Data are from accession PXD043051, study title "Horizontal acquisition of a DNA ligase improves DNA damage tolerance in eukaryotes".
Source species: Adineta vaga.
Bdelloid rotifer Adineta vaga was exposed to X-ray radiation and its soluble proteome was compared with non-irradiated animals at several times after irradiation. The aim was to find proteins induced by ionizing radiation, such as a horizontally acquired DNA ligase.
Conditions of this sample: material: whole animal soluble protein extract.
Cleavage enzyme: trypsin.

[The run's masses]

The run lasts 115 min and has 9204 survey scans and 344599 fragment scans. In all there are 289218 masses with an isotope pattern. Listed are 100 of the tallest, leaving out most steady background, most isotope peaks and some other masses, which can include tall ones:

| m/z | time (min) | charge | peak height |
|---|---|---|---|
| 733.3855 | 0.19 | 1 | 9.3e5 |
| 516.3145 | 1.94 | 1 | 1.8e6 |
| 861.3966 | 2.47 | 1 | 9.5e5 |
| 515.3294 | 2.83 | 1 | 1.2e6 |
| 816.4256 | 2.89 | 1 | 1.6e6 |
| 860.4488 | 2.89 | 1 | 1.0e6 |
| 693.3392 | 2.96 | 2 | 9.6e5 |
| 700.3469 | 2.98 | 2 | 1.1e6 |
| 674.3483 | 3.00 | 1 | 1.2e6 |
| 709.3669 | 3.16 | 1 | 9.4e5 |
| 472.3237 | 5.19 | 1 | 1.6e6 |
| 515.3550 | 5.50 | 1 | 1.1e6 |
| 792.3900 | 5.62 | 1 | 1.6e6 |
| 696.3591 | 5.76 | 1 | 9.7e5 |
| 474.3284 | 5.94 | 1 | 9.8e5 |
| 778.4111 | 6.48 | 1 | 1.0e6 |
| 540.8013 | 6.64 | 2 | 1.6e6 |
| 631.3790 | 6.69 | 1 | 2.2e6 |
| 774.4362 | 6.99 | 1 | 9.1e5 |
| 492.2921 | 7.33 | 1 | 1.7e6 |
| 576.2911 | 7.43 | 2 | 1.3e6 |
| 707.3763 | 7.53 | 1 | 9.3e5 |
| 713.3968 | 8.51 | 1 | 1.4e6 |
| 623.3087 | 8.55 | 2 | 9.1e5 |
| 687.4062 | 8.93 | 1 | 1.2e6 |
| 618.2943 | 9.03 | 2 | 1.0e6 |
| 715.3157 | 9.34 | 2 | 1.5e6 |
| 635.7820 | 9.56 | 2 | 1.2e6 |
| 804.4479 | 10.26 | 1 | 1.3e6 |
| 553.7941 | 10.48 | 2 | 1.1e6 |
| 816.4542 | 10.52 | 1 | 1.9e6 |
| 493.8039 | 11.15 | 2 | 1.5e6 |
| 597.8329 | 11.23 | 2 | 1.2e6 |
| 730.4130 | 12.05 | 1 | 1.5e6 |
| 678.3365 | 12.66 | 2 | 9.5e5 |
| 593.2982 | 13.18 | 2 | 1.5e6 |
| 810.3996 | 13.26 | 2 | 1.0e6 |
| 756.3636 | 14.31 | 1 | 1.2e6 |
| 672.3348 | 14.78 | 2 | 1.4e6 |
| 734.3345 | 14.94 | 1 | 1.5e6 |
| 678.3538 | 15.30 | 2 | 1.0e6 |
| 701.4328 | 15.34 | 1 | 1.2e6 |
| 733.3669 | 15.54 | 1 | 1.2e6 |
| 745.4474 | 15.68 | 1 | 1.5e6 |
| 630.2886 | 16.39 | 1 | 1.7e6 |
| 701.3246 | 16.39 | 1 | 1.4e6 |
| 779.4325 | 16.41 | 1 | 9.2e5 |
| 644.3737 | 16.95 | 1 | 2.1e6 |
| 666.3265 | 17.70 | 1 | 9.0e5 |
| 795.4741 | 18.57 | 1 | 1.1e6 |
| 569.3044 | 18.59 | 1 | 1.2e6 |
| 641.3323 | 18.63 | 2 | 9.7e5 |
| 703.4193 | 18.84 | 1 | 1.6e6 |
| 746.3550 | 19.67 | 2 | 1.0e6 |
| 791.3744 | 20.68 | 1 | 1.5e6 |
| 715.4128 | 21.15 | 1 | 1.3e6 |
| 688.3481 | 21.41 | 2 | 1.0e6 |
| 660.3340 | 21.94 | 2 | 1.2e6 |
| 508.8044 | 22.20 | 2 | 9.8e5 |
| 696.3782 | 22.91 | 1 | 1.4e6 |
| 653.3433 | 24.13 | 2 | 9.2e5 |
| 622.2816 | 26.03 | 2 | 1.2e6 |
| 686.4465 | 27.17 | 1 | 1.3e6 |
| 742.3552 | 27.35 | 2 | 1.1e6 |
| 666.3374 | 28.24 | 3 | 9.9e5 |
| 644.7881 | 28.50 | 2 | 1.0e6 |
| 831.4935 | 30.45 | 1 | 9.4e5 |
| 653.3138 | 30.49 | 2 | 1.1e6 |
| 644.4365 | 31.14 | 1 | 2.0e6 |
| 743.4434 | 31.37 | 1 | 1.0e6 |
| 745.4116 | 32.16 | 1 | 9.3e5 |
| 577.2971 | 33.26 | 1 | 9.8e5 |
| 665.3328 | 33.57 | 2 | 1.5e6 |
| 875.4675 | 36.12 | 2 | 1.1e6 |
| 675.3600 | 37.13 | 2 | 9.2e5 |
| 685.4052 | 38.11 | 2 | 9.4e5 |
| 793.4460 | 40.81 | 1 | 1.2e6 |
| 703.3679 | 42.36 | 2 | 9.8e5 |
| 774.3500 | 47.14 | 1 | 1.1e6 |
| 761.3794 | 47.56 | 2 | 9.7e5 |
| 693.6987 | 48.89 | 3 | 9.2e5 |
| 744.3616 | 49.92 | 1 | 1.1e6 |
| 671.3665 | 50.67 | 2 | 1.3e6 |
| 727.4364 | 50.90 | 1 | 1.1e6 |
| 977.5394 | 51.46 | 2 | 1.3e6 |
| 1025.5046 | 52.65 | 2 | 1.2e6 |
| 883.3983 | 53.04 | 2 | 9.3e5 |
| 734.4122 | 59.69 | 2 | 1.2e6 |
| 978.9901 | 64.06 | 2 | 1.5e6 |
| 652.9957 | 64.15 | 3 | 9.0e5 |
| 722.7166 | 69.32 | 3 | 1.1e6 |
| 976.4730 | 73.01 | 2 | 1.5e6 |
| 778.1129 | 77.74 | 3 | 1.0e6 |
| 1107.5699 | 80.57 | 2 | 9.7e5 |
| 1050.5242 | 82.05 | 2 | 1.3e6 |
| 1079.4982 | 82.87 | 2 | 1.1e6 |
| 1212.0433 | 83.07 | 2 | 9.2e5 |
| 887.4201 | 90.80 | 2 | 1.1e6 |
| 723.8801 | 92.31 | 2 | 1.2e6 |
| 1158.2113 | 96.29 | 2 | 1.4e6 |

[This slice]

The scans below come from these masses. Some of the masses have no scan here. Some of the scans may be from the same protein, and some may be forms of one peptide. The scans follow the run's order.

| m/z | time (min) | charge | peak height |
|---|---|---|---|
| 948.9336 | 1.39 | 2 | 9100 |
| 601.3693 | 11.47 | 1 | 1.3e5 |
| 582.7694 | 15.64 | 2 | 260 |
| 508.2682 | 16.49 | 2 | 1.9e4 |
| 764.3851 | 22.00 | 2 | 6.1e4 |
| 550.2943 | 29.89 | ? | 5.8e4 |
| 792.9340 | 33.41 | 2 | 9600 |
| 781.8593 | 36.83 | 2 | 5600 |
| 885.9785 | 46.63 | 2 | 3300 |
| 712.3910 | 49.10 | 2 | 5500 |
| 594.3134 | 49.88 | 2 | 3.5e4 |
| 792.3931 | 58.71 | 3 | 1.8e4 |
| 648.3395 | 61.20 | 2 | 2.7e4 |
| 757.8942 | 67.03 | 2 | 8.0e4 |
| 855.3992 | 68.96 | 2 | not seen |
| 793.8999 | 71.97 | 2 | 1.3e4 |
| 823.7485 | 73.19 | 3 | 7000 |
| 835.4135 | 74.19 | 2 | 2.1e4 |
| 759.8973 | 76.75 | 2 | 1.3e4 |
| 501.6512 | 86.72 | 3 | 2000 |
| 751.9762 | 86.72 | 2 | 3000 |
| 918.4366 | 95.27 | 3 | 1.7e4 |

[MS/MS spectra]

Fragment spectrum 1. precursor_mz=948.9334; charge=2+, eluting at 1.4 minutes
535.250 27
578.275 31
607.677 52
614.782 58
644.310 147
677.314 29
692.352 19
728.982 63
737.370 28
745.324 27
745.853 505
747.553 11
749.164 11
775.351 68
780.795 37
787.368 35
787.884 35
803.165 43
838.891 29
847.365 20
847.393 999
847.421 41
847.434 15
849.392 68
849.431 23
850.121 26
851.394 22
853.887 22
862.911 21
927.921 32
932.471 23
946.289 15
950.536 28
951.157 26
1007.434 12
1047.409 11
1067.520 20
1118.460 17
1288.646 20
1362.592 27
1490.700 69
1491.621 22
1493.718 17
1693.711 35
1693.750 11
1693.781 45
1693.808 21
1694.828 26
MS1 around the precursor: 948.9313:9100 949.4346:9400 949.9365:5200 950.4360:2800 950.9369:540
Peptide call: none found

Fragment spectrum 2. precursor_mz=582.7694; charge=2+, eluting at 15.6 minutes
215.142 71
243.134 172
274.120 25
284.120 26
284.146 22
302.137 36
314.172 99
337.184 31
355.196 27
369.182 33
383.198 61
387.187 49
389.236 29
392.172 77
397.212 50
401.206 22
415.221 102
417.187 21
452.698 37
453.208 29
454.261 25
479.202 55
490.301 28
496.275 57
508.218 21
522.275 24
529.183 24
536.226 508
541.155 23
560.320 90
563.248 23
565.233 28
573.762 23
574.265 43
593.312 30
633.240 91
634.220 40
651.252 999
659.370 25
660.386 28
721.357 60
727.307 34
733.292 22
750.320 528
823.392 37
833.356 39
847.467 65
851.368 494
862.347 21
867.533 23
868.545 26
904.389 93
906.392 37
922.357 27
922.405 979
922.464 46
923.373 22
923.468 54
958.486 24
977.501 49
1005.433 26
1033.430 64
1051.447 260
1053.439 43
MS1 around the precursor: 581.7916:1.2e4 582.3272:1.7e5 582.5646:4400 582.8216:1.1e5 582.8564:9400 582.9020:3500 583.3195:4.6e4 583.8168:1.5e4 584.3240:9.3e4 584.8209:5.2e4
Peptide call: IEATVDGSGC[Carbamidomethyl]R
Confidence in the match: 99%
From: Ribosomal RNA-processing protein 42 (EDS130_LOCUS12693, A0A814DQZ0, Adineta ricciae)
Fragment assignments: y3 392.172, y4 479.202, y5 536.226, y6 651.252, y7 750.320, y8 851.368, y9 922.405, y10 1051.447, b2 243.134, b3 314.172, b4 415.221, y6-H2O 633.240, y6-NH3 634.220, y7-NH3 733.292, y8-H2O 833.356, y8-H2O^2+ 417.187, y9-H2O 904.389, y9-H2O^2+ 452.698, y10-H2O 1033.430, b4-H2O 397.212, b5-H2O 496.275, a2 215.142, parent-H2O^2+ 573.762, int. EAT 302.137, int. ATVD 387.187, int. EATV 401.206

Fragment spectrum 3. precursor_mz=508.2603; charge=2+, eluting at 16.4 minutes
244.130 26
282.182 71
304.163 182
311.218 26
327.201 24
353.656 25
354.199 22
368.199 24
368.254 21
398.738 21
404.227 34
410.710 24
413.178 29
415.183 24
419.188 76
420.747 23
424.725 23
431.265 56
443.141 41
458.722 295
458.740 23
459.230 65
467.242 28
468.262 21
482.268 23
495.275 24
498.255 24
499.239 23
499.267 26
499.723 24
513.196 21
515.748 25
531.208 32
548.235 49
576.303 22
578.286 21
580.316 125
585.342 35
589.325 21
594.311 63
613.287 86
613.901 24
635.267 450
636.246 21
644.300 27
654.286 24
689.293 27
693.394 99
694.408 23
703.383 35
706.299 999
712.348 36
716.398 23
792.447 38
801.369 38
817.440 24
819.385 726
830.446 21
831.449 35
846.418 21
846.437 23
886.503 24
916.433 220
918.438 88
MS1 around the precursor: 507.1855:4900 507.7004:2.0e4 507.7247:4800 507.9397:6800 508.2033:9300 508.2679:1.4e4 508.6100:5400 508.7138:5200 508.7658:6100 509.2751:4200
Peptide call: VPIASEDER
Confidence in the match: 99%
From: Ribosomal RNA-processing protein 42 (EDS130_LOCUS12693, A0A814DQZ0, Adineta ricciae)
Fragment assignments: y2 304.163, y3 419.188, y4 548.235, y5 635.267, y6 706.299, y6^2+ 353.656, y7 819.385, y8 916.433, y8^2+ 458.722, b7 712.348, y4-NH3 531.208, y7-H2O 801.369, int. PIA 282.182, int. PIASE 498.255, int. PIASED 613.287

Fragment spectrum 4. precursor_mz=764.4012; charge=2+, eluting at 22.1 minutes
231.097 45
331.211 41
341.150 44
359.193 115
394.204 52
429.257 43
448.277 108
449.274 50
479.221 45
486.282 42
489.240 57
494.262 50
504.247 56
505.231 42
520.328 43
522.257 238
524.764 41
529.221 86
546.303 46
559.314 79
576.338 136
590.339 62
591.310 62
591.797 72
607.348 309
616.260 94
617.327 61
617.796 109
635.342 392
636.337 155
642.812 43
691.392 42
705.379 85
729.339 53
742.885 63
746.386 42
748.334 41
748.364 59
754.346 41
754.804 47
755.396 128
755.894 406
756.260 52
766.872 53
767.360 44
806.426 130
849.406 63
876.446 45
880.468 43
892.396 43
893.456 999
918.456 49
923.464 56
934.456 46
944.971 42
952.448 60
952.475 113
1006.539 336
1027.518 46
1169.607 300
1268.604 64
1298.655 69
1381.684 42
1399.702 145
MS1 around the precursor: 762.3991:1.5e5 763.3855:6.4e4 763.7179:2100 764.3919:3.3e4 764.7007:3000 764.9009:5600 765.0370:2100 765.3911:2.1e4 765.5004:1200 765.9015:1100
Peptide call: no peptide assigned

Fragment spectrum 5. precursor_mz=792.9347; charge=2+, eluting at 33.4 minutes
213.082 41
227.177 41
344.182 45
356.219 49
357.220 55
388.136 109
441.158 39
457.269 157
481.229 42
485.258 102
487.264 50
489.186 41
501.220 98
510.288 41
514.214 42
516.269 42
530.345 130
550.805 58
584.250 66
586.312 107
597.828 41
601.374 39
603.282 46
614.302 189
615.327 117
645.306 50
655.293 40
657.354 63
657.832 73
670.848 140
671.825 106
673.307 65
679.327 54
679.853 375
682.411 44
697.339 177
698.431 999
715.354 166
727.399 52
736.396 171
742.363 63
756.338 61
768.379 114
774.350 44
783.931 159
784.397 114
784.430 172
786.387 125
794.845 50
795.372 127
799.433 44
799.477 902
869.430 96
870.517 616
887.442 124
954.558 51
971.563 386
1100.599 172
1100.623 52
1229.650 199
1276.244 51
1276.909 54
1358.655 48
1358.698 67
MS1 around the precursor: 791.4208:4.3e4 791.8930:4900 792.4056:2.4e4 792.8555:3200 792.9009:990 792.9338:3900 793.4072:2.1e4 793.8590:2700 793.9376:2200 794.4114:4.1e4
Peptide call: LLEEETATPANLKR
Confidence in the match: 99%
From: RNA polymerase II-associated factor 1 homolog (XAT740_LOCUS6007, A0A813WHF9, Adineta ricciae)
Fragment assignments: y4 530.345, y5 601.374, y6 698.431, y7 799.477, y8 870.517, y9 971.563, y10 1100.599, y10^2+ 550.805, y11 1229.650, y11^2+ 615.327, y12 1358.698, y12^2+ 679.853, y13^2+ 736.396, b2 227.177, b3 356.219, b4 485.258, b5 614.302, b6 715.354, b7 786.387, b8 887.442, y12-H2O^2+ 670.848, y13-H2O^2+ 727.399, b6-H2O 697.339, b7-H2O 768.379, b8-H2O 869.430, a4 457.269, a5 586.312, parent-H2O^2+ 783.931, parent-NH3^2+ 784.430, int. EEE 388.136, int. EEET 489.186, int. LEEE 501.220

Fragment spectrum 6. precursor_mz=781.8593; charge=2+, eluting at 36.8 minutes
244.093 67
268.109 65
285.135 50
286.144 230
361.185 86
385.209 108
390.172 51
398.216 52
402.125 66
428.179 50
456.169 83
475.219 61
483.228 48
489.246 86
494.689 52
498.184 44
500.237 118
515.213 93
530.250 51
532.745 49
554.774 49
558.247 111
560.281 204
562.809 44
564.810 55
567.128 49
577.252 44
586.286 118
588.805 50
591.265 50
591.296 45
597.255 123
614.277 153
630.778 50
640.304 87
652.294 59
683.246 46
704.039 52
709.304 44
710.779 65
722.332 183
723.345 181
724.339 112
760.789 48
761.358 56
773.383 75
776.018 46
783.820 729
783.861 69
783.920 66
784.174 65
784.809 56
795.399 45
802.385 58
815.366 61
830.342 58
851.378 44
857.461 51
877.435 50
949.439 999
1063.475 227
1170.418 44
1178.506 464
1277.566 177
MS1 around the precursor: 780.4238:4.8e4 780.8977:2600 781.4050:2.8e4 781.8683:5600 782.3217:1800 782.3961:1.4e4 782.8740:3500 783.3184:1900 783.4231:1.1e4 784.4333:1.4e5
Peptide call: DGLVDNPEYAQGER
Confidence in the match: 99%
From: EF-hand domain-containing protein (EDS130_LOCUS31418, A0A815GE82, Adineta ricciae)
Fragment assignments: y3 361.185, y4 489.246, y5 560.281, y6 723.345, y8 949.439, y8^2+ 475.219, y9 1063.475, y10 1178.506, y11 1277.566, y13^2+ 724.339, b3 286.144, b4 385.209, b5 500.237, b6 614.277, y11-NH3^2+ 630.778, b6-NH3 597.255, a6 586.286

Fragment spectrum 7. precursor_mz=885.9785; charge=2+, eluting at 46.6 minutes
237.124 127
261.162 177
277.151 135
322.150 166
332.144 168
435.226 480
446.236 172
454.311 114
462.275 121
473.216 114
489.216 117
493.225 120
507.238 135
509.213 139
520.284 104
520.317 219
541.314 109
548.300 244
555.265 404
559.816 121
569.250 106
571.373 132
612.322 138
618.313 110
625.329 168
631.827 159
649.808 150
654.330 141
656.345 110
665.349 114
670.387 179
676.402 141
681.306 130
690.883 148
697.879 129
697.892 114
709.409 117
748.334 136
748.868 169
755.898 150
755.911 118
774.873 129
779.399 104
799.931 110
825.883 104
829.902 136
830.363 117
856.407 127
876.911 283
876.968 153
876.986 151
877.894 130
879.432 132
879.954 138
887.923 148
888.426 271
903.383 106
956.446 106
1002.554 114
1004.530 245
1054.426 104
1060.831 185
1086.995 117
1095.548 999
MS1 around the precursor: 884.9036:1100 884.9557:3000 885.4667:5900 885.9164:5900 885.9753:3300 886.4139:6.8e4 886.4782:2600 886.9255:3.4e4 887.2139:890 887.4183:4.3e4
Peptide call: ITYGIKPSGSIVYMNK
Confidence in the match: 90%
From: Ribosomal RNA-processing protein 42 (EDS130_LOCUS12693, A0A814DQZ0, Adineta ricciae)
Fragment assignments: y4 555.265, y5 654.330, y10 1095.548, y11^2+ 612.322, b4 435.226, b5 548.300, b6 676.402, b10 1004.530, b14^2+ 755.898, parent-H2O^2+ 876.968

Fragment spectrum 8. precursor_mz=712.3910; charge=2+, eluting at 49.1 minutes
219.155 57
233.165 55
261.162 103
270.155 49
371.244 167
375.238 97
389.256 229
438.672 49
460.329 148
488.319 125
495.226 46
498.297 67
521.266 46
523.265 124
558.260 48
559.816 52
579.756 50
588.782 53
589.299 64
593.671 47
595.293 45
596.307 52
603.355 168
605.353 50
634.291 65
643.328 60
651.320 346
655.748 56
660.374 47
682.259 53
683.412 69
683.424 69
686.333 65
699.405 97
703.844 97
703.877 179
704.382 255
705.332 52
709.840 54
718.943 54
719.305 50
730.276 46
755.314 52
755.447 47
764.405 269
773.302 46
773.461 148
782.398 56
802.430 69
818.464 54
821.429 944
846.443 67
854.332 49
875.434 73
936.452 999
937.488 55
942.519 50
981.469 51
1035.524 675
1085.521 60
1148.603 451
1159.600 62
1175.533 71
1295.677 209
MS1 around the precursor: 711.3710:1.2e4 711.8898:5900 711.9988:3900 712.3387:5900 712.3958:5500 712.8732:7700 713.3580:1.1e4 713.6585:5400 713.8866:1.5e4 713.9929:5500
Peptide call: KFIVDGIQSNFR
Confidence in the match: 99%
From: Ribosomal RNA-processing protein 42 (EDS130_LOCUS12693, A0A814DQZ0, Adineta ricciae)
Fragment assignments: y4 523.265, y5 651.320, y6 764.405, y7 821.429, y8 936.452, y9 1035.524, y10 1148.603, y11 1295.677, b3 389.256, b4 488.319, b5 603.355, b6 660.374, b7 773.461, y5-NH3 634.291, b3-H2O 371.244, b7-H2O 755.447, a4 460.329, parent-NH3^2+ 703.877, int. FI-CO 233.165, int. FI 261.162, parent-NH3^2+ iso1 704.382

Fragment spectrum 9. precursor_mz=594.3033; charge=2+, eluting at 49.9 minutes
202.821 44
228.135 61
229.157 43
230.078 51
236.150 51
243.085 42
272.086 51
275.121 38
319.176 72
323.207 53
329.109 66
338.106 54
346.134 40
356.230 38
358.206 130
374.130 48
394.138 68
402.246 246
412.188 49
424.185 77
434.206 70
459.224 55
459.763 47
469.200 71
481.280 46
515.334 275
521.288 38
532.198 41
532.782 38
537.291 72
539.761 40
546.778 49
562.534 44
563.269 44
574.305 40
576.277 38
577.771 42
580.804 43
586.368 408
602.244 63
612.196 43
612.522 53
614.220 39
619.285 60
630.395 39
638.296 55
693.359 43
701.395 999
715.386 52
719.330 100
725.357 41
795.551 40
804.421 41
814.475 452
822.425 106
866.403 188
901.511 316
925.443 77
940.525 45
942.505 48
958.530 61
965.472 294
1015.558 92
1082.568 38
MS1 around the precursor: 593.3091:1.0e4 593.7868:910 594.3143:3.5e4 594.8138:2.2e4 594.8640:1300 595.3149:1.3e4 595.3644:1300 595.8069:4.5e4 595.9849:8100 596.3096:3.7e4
Peptide call: DGGGSLDALNIR
Confidence in the match: 99%
From: Ribosomal RNA-processing protein 42 (EDS130_LOCUS12693, A0A814DQZ0, Adineta ricciae)
Fragment assignments: y3 402.246, y4 515.334, y5 586.368, y6 701.395, y7 814.475, y8 901.511, y9 958.530, y10 1015.558, b3 230.078, b5 374.130, b7 602.244, y9-H2O 940.525, b6-H2O 469.200, a5 346.134, int. LN 228.135

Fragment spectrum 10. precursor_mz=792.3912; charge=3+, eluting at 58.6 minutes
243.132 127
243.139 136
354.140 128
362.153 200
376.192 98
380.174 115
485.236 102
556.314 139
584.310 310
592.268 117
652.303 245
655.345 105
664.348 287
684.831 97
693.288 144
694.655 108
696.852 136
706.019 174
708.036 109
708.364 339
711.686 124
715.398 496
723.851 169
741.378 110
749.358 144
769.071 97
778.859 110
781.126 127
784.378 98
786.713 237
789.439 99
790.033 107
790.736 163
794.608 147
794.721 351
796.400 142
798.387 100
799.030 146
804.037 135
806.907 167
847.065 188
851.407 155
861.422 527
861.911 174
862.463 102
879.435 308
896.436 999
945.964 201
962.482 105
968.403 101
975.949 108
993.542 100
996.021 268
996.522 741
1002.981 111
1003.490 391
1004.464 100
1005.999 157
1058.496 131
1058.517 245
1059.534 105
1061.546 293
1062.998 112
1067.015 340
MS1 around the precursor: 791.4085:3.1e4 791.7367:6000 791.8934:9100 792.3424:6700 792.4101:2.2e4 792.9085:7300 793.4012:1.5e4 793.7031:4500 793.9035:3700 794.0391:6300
Peptide call: IEQNVADVDRDGALNINEFSR
Confidence in the match: 90%
From: EF-hand domain-containing protein (EDS130_LOCUS31418, A0A815GE82, Adineta ricciae)
Fragment assignments: y5 652.303, y7 879.435, y16^2+ 896.436, y17^2+ 945.964, y18^2+ 1002.981, y19^2+ 1067.015, y19^3+ 711.686, b2 243.132, b4 485.236, b5 584.310, b6 655.345, y7-H2O 861.422, y19-NH3^2+ 1058.496, parent-NH3^3+ 786.713

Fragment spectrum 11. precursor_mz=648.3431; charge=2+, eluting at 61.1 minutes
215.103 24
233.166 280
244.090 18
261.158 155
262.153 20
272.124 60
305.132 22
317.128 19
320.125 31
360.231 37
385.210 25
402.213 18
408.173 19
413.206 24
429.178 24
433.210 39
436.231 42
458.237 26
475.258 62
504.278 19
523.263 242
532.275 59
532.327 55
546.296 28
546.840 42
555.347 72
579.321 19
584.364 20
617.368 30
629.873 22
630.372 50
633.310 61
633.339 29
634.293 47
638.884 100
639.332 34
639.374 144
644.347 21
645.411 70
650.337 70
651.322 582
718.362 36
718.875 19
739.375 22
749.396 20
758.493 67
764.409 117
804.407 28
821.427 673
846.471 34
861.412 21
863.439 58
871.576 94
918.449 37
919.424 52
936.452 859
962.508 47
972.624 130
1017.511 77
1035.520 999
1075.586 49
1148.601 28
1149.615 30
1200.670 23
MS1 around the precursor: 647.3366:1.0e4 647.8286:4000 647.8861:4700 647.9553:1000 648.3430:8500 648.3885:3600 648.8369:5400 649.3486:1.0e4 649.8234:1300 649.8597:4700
Relative to scan 8, this peptide measures about 128.10 Da lighter. The peaks in common include that scan's y4, y5, y6, y7, y8, y9 and y10. Shifted by that mass: scan 8's b3 to 261.158 (b2 here), b4 to 360.231 (b3 here), b5 to 475.258 (b4 here), b6 to 532.275 (b5 here).
Peptide call: FIVDGIQSNFR
Confidence in the match: 99%
From: Ribosomal RNA-processing protein 42 (EDS130_LOCUS12693, A0A814DQZ0, Adineta ricciae)
Fragment assignments: y3 436.231, y4 523.263, y5 651.322, y6 764.409, y7 821.427, y8 936.452, y9 1035.520, y10 1148.601, b2 261.158, b3 360.231, b4 475.258, b5 532.275, y5-H2O 633.310, y5-NH3 634.293, y7-NH3 804.407, y7-H2O^2+ 402.213, y8-H2O 918.449, y8-NH3 919.424, y9-H2O 1017.511, a2 233.166, a5 504.278, parent-H2O^2+ 639.332, int. VD 215.103, int. VDG 272.124, int. IVDG 385.210

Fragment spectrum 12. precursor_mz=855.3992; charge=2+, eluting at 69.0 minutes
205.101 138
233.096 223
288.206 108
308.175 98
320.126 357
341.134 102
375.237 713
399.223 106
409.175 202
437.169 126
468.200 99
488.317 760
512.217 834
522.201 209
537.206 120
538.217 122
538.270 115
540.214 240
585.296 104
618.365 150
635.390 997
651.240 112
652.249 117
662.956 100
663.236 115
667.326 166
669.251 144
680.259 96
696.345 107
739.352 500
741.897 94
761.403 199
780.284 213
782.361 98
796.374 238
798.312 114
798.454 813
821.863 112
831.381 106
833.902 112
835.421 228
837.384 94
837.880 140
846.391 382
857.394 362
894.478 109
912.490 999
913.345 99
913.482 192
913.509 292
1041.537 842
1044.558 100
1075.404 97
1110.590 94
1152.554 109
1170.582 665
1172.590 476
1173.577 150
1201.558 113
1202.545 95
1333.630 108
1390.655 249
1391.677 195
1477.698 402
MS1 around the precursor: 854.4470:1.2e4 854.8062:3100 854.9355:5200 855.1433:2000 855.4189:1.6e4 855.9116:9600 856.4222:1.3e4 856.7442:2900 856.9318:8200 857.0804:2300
Peptide call: TMSGYEENYFLSVR[Methyl]
Confidence in the match: 85%
Also possible: something unlisted [15%]
From: RNA polymerase II-associated factor 1 homolog (XAT740_LOCUS6007, A0A813WHF9, Adineta ricciae)
Fragment assignments: y2 288.206, y3 375.237, y4 488.317, y5 635.390, y6 798.454, y7 912.490, y8 1041.537, y9 1170.582, y10 1333.630, y10^2+ 667.326, y11 1390.655, y12 1477.698, y12^2+ 739.352, b2 233.096, b3 320.126, b5 540.214, b6 669.251, b7 798.312, b9 1075.404, y5-NH3 618.365, y7-H2O 894.478, y9-H2O 1152.554, b5-H2O 522.201, b6-H2O 651.240, b7-H2O 780.284, a2 205.101, a5 512.217, parent-H2O^2+ 846.391, int. SGYE 437.169, int. NYFL 538.270

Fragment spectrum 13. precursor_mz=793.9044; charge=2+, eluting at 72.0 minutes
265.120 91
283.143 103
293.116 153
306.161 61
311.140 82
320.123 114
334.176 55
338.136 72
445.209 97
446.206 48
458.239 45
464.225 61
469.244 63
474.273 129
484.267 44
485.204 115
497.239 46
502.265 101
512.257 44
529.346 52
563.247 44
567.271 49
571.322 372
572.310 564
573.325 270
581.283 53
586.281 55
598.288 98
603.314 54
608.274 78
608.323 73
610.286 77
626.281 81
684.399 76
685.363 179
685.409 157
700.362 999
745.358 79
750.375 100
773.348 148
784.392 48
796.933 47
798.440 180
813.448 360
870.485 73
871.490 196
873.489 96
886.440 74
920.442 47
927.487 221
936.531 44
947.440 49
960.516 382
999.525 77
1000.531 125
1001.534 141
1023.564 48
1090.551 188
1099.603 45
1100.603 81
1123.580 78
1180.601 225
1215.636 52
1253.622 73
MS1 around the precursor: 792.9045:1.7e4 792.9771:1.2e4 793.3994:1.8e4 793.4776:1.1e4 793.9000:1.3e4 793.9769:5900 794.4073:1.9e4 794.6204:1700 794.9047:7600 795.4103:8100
Peptide call: EYIGYFLPTPETR as its M+1 isotope
Confidence in the match: 99%
From: RNA polymerase II-associated factor 1 homolog (XAT740_LOCUS6007, A0A813WHF9, Adineta ricciae)
Fragment assignments: y4 502.265, y5 603.314, y6 700.362, y7 813.448, y8 960.516, y9 1123.580, y10 1180.601, b2 293.116, b5 626.281, b6 773.348, b7 886.440, y5-NH3 586.281, b4-H2O 445.209, b5-H2O 608.274, a2 265.120, a5 598.288, a6 745.358, parent-H2O^2+ 784.392, int. YIG 334.176, int. YIGY 497.239

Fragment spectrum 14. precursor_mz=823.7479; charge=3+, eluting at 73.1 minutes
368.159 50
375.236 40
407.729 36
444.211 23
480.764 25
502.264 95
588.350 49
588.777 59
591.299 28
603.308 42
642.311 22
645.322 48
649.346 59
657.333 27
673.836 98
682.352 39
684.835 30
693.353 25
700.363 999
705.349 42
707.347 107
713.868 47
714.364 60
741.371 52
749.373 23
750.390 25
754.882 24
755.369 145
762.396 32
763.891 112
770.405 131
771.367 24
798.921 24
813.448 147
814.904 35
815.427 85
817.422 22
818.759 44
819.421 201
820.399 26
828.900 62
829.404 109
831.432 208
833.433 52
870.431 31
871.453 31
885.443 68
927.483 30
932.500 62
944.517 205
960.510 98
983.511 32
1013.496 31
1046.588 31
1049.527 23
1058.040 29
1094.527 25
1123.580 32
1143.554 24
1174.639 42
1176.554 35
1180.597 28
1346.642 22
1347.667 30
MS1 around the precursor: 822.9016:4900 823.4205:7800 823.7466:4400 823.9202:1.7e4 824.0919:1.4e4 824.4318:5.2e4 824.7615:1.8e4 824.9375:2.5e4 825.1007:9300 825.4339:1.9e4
Peptide call: ALVD[Methyl]NDNKEYIGYFLPTPETR
Confidence in the match: 35%
Also possible: ALVDND[Methyl]NKEYIGYFLPTPETR [35%]; ALVDNDNKE[Methyl]YIGYFLPTPETR [15%]; something unlisted [15%]
The fragments leave the site open.
From: RNA polymerase II-associated factor 1 homolog (XAT740_LOCUS6007, A0A813WHF9, Adineta ricciae)
Fragment assignments under the best match: y4 502.264, y5 603.308, y6 700.363, y7 813.448, y8 960.510, y8^2+ 480.764, y9 1123.580, y10 1180.597, b6 642.311, b9 1013.496, b10 1176.554, b10^2+ 588.777, b11^2+ 645.322, b12 1346.642, b12^2+ 673.836, b13^2+ 755.369, b14^2+ 828.900, b15^2+ 885.443, y6-H2O 682.352, b14-NH3^2+ 820.399, int. GYF 368.159, b14^2+ iso1 829.404

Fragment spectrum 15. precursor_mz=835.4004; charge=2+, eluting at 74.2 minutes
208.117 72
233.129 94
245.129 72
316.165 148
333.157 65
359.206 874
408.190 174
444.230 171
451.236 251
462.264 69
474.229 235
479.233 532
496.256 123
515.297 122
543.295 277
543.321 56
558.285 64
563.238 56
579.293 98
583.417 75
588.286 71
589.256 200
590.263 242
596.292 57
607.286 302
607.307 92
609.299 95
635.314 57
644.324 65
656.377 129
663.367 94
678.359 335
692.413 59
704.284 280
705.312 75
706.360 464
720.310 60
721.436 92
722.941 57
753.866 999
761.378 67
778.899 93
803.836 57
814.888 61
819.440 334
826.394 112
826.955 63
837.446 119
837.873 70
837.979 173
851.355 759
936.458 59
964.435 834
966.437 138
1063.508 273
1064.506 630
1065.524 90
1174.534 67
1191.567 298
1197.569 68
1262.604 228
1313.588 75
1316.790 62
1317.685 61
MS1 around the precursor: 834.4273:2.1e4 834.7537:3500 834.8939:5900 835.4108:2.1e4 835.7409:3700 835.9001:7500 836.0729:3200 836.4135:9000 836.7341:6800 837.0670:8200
Peptide call: YPFAQVIFDDDPSR
Confidence in the match: 99%
From: RNA polymerase II-associated factor 1 homolog (XAT740_LOCUS6007, A0A813WHF9, Adineta ricciae)
Fragment assignments: y3 359.206, y4 474.229, y5 589.256, y6 704.284, y7 851.355, y8 964.435, y9 1063.508, y10 1191.567, y10^2+ 596.292, y11 1262.604, y13^2+ 753.866, b3 408.190, b4 479.233, b5 607.286, b6 706.360, b7 819.440, y2-NH3 245.129, y10-NH3 1174.534, b5-NH3 590.263, b9-NH3 1064.506, a2 233.129, a4 451.236, a5 579.293, a6 678.359, parent-H2O^2+ 826.394, int. PFA 316.165, int. PFAQV 543.295, int. PFAQVI 656.377

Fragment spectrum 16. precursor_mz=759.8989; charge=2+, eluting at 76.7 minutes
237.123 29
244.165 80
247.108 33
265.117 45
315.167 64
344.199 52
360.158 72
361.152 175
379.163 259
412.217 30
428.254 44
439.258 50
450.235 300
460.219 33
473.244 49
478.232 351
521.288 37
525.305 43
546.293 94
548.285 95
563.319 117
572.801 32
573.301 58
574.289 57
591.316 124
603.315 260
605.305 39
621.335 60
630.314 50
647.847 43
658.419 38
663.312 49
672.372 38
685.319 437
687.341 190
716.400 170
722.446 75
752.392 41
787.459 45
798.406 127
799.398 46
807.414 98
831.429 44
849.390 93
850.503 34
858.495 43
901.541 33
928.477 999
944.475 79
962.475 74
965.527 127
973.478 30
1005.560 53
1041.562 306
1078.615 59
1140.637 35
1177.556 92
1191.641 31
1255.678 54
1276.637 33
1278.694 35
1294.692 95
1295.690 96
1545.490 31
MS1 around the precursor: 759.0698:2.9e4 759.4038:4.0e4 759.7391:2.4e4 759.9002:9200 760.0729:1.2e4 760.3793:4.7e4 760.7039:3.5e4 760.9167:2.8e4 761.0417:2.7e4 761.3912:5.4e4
Peptide call: YTNVLPDLPFDPK
Confidence in the match: 99%
From: RNA polymerase II-associated factor 1 homolog (XAT740_LOCUS6007, A0A813WHF9, Adineta ricciae)
Fragment assignments: y2 244.165, y5 603.315, y6 716.400, y7 831.429, y8 928.477, y9 1041.562, y9^2+ 521.288, y10 1140.637, b2 265.117, b3 379.163, b4 478.232, b5 591.316, b2-H2O 247.108, b3-H2O 361.152, b4-H2O 460.219, b5-H2O 573.301, b5-NH3 574.289, a2 237.123, a4 450.235, a5 563.319, int. TNV 315.167, int. PFD 360.158, int. TNVL 428.254, int. LPDL 439.258, int. DLPF 473.244, int. PDLPFD 685.319

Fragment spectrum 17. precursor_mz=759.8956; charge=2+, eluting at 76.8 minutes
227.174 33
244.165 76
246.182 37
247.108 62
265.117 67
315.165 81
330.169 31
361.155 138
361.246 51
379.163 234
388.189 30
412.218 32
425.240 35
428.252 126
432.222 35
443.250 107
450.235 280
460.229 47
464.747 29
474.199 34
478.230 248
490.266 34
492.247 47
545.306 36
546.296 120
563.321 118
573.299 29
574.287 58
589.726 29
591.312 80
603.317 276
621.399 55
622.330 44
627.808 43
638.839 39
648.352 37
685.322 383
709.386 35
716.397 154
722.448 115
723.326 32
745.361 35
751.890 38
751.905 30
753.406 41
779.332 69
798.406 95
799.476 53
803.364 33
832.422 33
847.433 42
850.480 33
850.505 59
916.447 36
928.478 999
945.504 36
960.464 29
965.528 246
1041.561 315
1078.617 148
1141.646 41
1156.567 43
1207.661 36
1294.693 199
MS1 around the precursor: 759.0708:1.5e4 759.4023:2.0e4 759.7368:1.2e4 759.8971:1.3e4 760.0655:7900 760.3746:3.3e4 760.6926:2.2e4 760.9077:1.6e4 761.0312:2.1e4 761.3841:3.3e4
Same precursor as scan 16 and at about the same time. The peaks in common include that scan's b3, b4, b5, y2, y5, y6, y8 and y9.
Peptide call: YTNVLPDLPFDPK
Confidence in the match: 99%
From: RNA polymerase II-associated factor 1 homolog (XAT740_LOCUS6007, A0A813WHF9, Adineta ricciae)
Fragment assignments: y2 244.165, y5 603.317, y6 716.397, y8 928.478, y8^2+ 464.747, y9 1041.561, b2 265.117, b3 379.163, b4 478.230, b5 591.312, b2-H2O 247.108, b3-H2O 361.155, b5-H2O 573.299, b5-NH3 574.287, a4 450.235, a5 563.321, int. TNV 315.165, int. VLPD 425.240, int. TNVL 428.252, int. PDLPFD 685.322

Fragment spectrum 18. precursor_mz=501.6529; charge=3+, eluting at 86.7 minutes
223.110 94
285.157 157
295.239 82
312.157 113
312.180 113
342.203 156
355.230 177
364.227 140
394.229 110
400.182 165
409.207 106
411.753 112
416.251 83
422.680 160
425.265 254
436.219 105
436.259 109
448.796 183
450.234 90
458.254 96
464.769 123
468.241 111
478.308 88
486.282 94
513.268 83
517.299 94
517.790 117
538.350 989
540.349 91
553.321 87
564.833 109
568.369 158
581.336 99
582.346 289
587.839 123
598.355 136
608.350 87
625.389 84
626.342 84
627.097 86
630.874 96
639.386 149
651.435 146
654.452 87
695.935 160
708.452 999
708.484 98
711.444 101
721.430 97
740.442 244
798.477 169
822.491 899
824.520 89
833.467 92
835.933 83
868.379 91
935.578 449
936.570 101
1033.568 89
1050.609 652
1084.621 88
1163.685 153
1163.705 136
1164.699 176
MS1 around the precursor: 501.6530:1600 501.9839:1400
Peptide call: LIILDLNGLLIHR
Confidence in the match: 99%
From: Mitochondrial import inner membrane translocase subunit TIM50 (EDS130_LOCUS7506, A0A813W3E0, Adineta ricciae)
Fragment assignments: y2 312.180, y3 425.265, y4 538.350, y5 651.435, y6 708.452, y7 822.491, y7^2+ 411.753, y8 935.578, y9 1050.609, y10 1163.685, y10^2+ 582.346, b5 568.369, y9-NH3 1033.568, y9-NH3^2+ 517.299, int. LNG 285.157, int. ILD 342.203, int. DLNG 400.182

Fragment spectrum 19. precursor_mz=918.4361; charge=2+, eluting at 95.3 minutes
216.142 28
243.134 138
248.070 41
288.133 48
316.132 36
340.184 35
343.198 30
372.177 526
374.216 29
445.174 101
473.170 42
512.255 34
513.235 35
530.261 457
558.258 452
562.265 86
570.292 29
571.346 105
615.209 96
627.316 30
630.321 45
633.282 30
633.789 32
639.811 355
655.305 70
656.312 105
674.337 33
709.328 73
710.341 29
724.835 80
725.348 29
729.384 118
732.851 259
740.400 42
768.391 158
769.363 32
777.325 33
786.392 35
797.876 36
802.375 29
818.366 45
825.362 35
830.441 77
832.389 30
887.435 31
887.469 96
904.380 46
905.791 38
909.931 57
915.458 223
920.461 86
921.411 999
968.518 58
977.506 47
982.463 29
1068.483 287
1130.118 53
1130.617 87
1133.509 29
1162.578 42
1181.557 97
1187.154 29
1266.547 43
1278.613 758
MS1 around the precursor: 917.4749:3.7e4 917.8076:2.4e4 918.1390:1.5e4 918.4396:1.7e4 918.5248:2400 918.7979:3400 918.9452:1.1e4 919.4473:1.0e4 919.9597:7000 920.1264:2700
Peptide call: LEEWPLFPDFDNWK
Confidence in the match: 99%
From: a variant or close relative of RNA polymerase II-associated factor 1 homolog (XAT740_LOCUS6007, A0A813WHF9, Adineta ricciae)
Fragment assignments: y4 562.265, y5 709.328, y7 921.411, y8 1068.483, y9 1181.557, y10 1278.613, y10^2+ 639.811, y11^2+ 732.851, b2 243.134, b3 372.177, b4 558.258, b5 655.305, b6 768.391, b7 915.458, y7-NH3 904.380, a4 530.261, a5 627.316, a6 740.400, a7 887.469, parent-NH3^2+ 909.931, int. EW-CO 288.133, int. EW 316.132, int. EEW 445.174, int. PLFPD 570.292

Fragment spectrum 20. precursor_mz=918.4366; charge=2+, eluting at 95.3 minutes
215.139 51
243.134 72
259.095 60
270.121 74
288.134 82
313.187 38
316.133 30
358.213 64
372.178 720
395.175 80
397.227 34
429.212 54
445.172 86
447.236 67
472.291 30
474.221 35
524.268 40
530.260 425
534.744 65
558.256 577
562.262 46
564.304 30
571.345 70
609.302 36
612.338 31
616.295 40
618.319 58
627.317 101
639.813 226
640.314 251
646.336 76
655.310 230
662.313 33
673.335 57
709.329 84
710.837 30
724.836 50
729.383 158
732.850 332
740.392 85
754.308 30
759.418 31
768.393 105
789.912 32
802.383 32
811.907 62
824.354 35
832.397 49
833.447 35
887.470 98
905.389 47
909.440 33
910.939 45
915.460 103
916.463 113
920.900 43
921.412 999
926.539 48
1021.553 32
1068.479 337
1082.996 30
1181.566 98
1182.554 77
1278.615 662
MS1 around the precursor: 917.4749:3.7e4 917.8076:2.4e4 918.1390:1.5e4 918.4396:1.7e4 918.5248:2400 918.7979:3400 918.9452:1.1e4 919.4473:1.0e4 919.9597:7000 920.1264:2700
The same precursor as scan 19 and at about the same time. Recurring here: that scan's y4, y5, y7, y8, y9, y10, y10^2+ and y11^2+.
Peptide call: LEEWPLFPDFDNWK
Confidence in the match: 99%
From: a variant or close relative of RNA polymerase II-associated factor 1 homolog (XAT740_LOCUS6007, A0A813WHF9, Adineta ricciae)
Fragment assignments: y3 447.236, y4 562.262, y5 709.329, y6 824.354, y7 921.412, y8 1068.479, y8^2+ 534.744, y9 1181.566, y10 1278.615, y10^2+ 639.813, y11^2+ 732.850, b2 243.134, b3 372.178, b4 558.256, b5 655.310, b6 768.393, b7 915.460, a2 215.139, a4 530.260, a5 627.317, a7 887.470, parent-H2O^2+ 909.440, int. EE 259.095, int. PLF 358.213, int. WPL 397.227, int. EEW 445.172, y10^2+ iso1 640.314, b7 iso1 916.463

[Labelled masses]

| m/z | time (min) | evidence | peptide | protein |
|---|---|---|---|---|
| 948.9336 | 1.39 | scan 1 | unlabelled | - |
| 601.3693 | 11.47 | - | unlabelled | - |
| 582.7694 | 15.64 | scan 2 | IEATVDGSGC[Carbamidomethyl]R | Ribosomal RNA-processing protein 42 (A0A814DQZ0) |
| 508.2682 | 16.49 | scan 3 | VPIASEDER | Ribosomal RNA-processing protein 42 (A0A814DQZ0) |
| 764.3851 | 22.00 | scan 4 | unlabelled | - |
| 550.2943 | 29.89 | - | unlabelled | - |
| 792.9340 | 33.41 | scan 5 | LLEEETATPANLKR | RNA polymerase II-associated factor 1 homolog (A0A813WHF9) |
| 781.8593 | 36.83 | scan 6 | DGLVDNPEYAQGER | EF-hand domain-containing protein (A0A815GE82) |
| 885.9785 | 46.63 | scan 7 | ITYGIKPSGSIVYMNK | Ribosomal RNA-processing protein 42 (A0A814DQZ0) |
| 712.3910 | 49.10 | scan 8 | KFIVDGIQSNFR | Ribosomal RNA-processing protein 42 (A0A814DQZ0) |
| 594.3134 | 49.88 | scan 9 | DGGGSLDALNIR | Ribosomal RNA-processing protein 42 (A0A814DQZ0) |
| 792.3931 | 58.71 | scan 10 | IEQNVADVDRDGALNINEFSR | EF-hand domain-containing protein (A0A815GE82) |
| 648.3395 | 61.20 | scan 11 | FIVDGIQSNFR | Ribosomal RNA-processing protein 42 (A0A814DQZ0) |
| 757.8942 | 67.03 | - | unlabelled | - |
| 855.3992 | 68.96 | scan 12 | TMSGYEENYFLSVR[Methyl] | RNA polymerase II-associated factor 1 homolog (A0A813WHF9) |
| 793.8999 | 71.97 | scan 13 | EYIGYFLPTPETR as its M+1 isotope | RNA polymerase II-associated factor 1 homolog (A0A813WHF9) |
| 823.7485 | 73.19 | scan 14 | ALVD[Methyl]NDNKEYIGYFLPTPETR (site uncertain) | RNA polymerase II-associated factor 1 homolog (A0A813WHF9) |
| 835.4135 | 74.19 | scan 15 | YPFAQVIFDDDPSR | RNA polymerase II-associated factor 1 homolog (A0A813WHF9) |
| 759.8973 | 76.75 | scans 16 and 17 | YTNVLPDLPFDPK | RNA polymerase II-associated factor 1 homolog (A0A813WHF9) |
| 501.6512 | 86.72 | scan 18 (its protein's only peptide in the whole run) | LIILDLNGLLIHR | Mitochondrial import inner membrane translocase subunit TIM50 (A0A813W3E0) (rests on one peptide) |
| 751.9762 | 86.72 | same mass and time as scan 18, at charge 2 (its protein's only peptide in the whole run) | LIILDLNGLLIHR | Mitochondrial import inner membrane translocase subunit TIM50 (A0A813W3E0) (rests on one peptide) |
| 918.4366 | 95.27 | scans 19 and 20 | LEEWPLFPDFDNWK | a variant or close relative of RNA polymerase II-associated factor 1 homolog (A0A813WHF9) |

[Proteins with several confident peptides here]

- Scans 2, 3, 7, 8, 9 and 11: 6 peptides of Ribosomal RNA-processing protein 42 (EDS130_LOCUS12693, A0A814DQZ0, Adineta ricciae). These scans cover residues 4-24, 80-90 and 228-255 of its 301 residues.
- Scans 5, 12, 13, 14, 15, 16, 17, 19 and 20: 7 peptides of RNA polymerase II-associated factor 1 homolog (XAT740_LOCUS6007, A0A813WHF9, Adineta ricciae) or of its close relatives.
- Scans 6 and 10: 2 peptides of EF-hand domain-containing protein (EDS130_LOCUS31418, A0A815GE82, Adineta ricciae). These scans cover residues 21-41 and 56-69 of its 77 residues.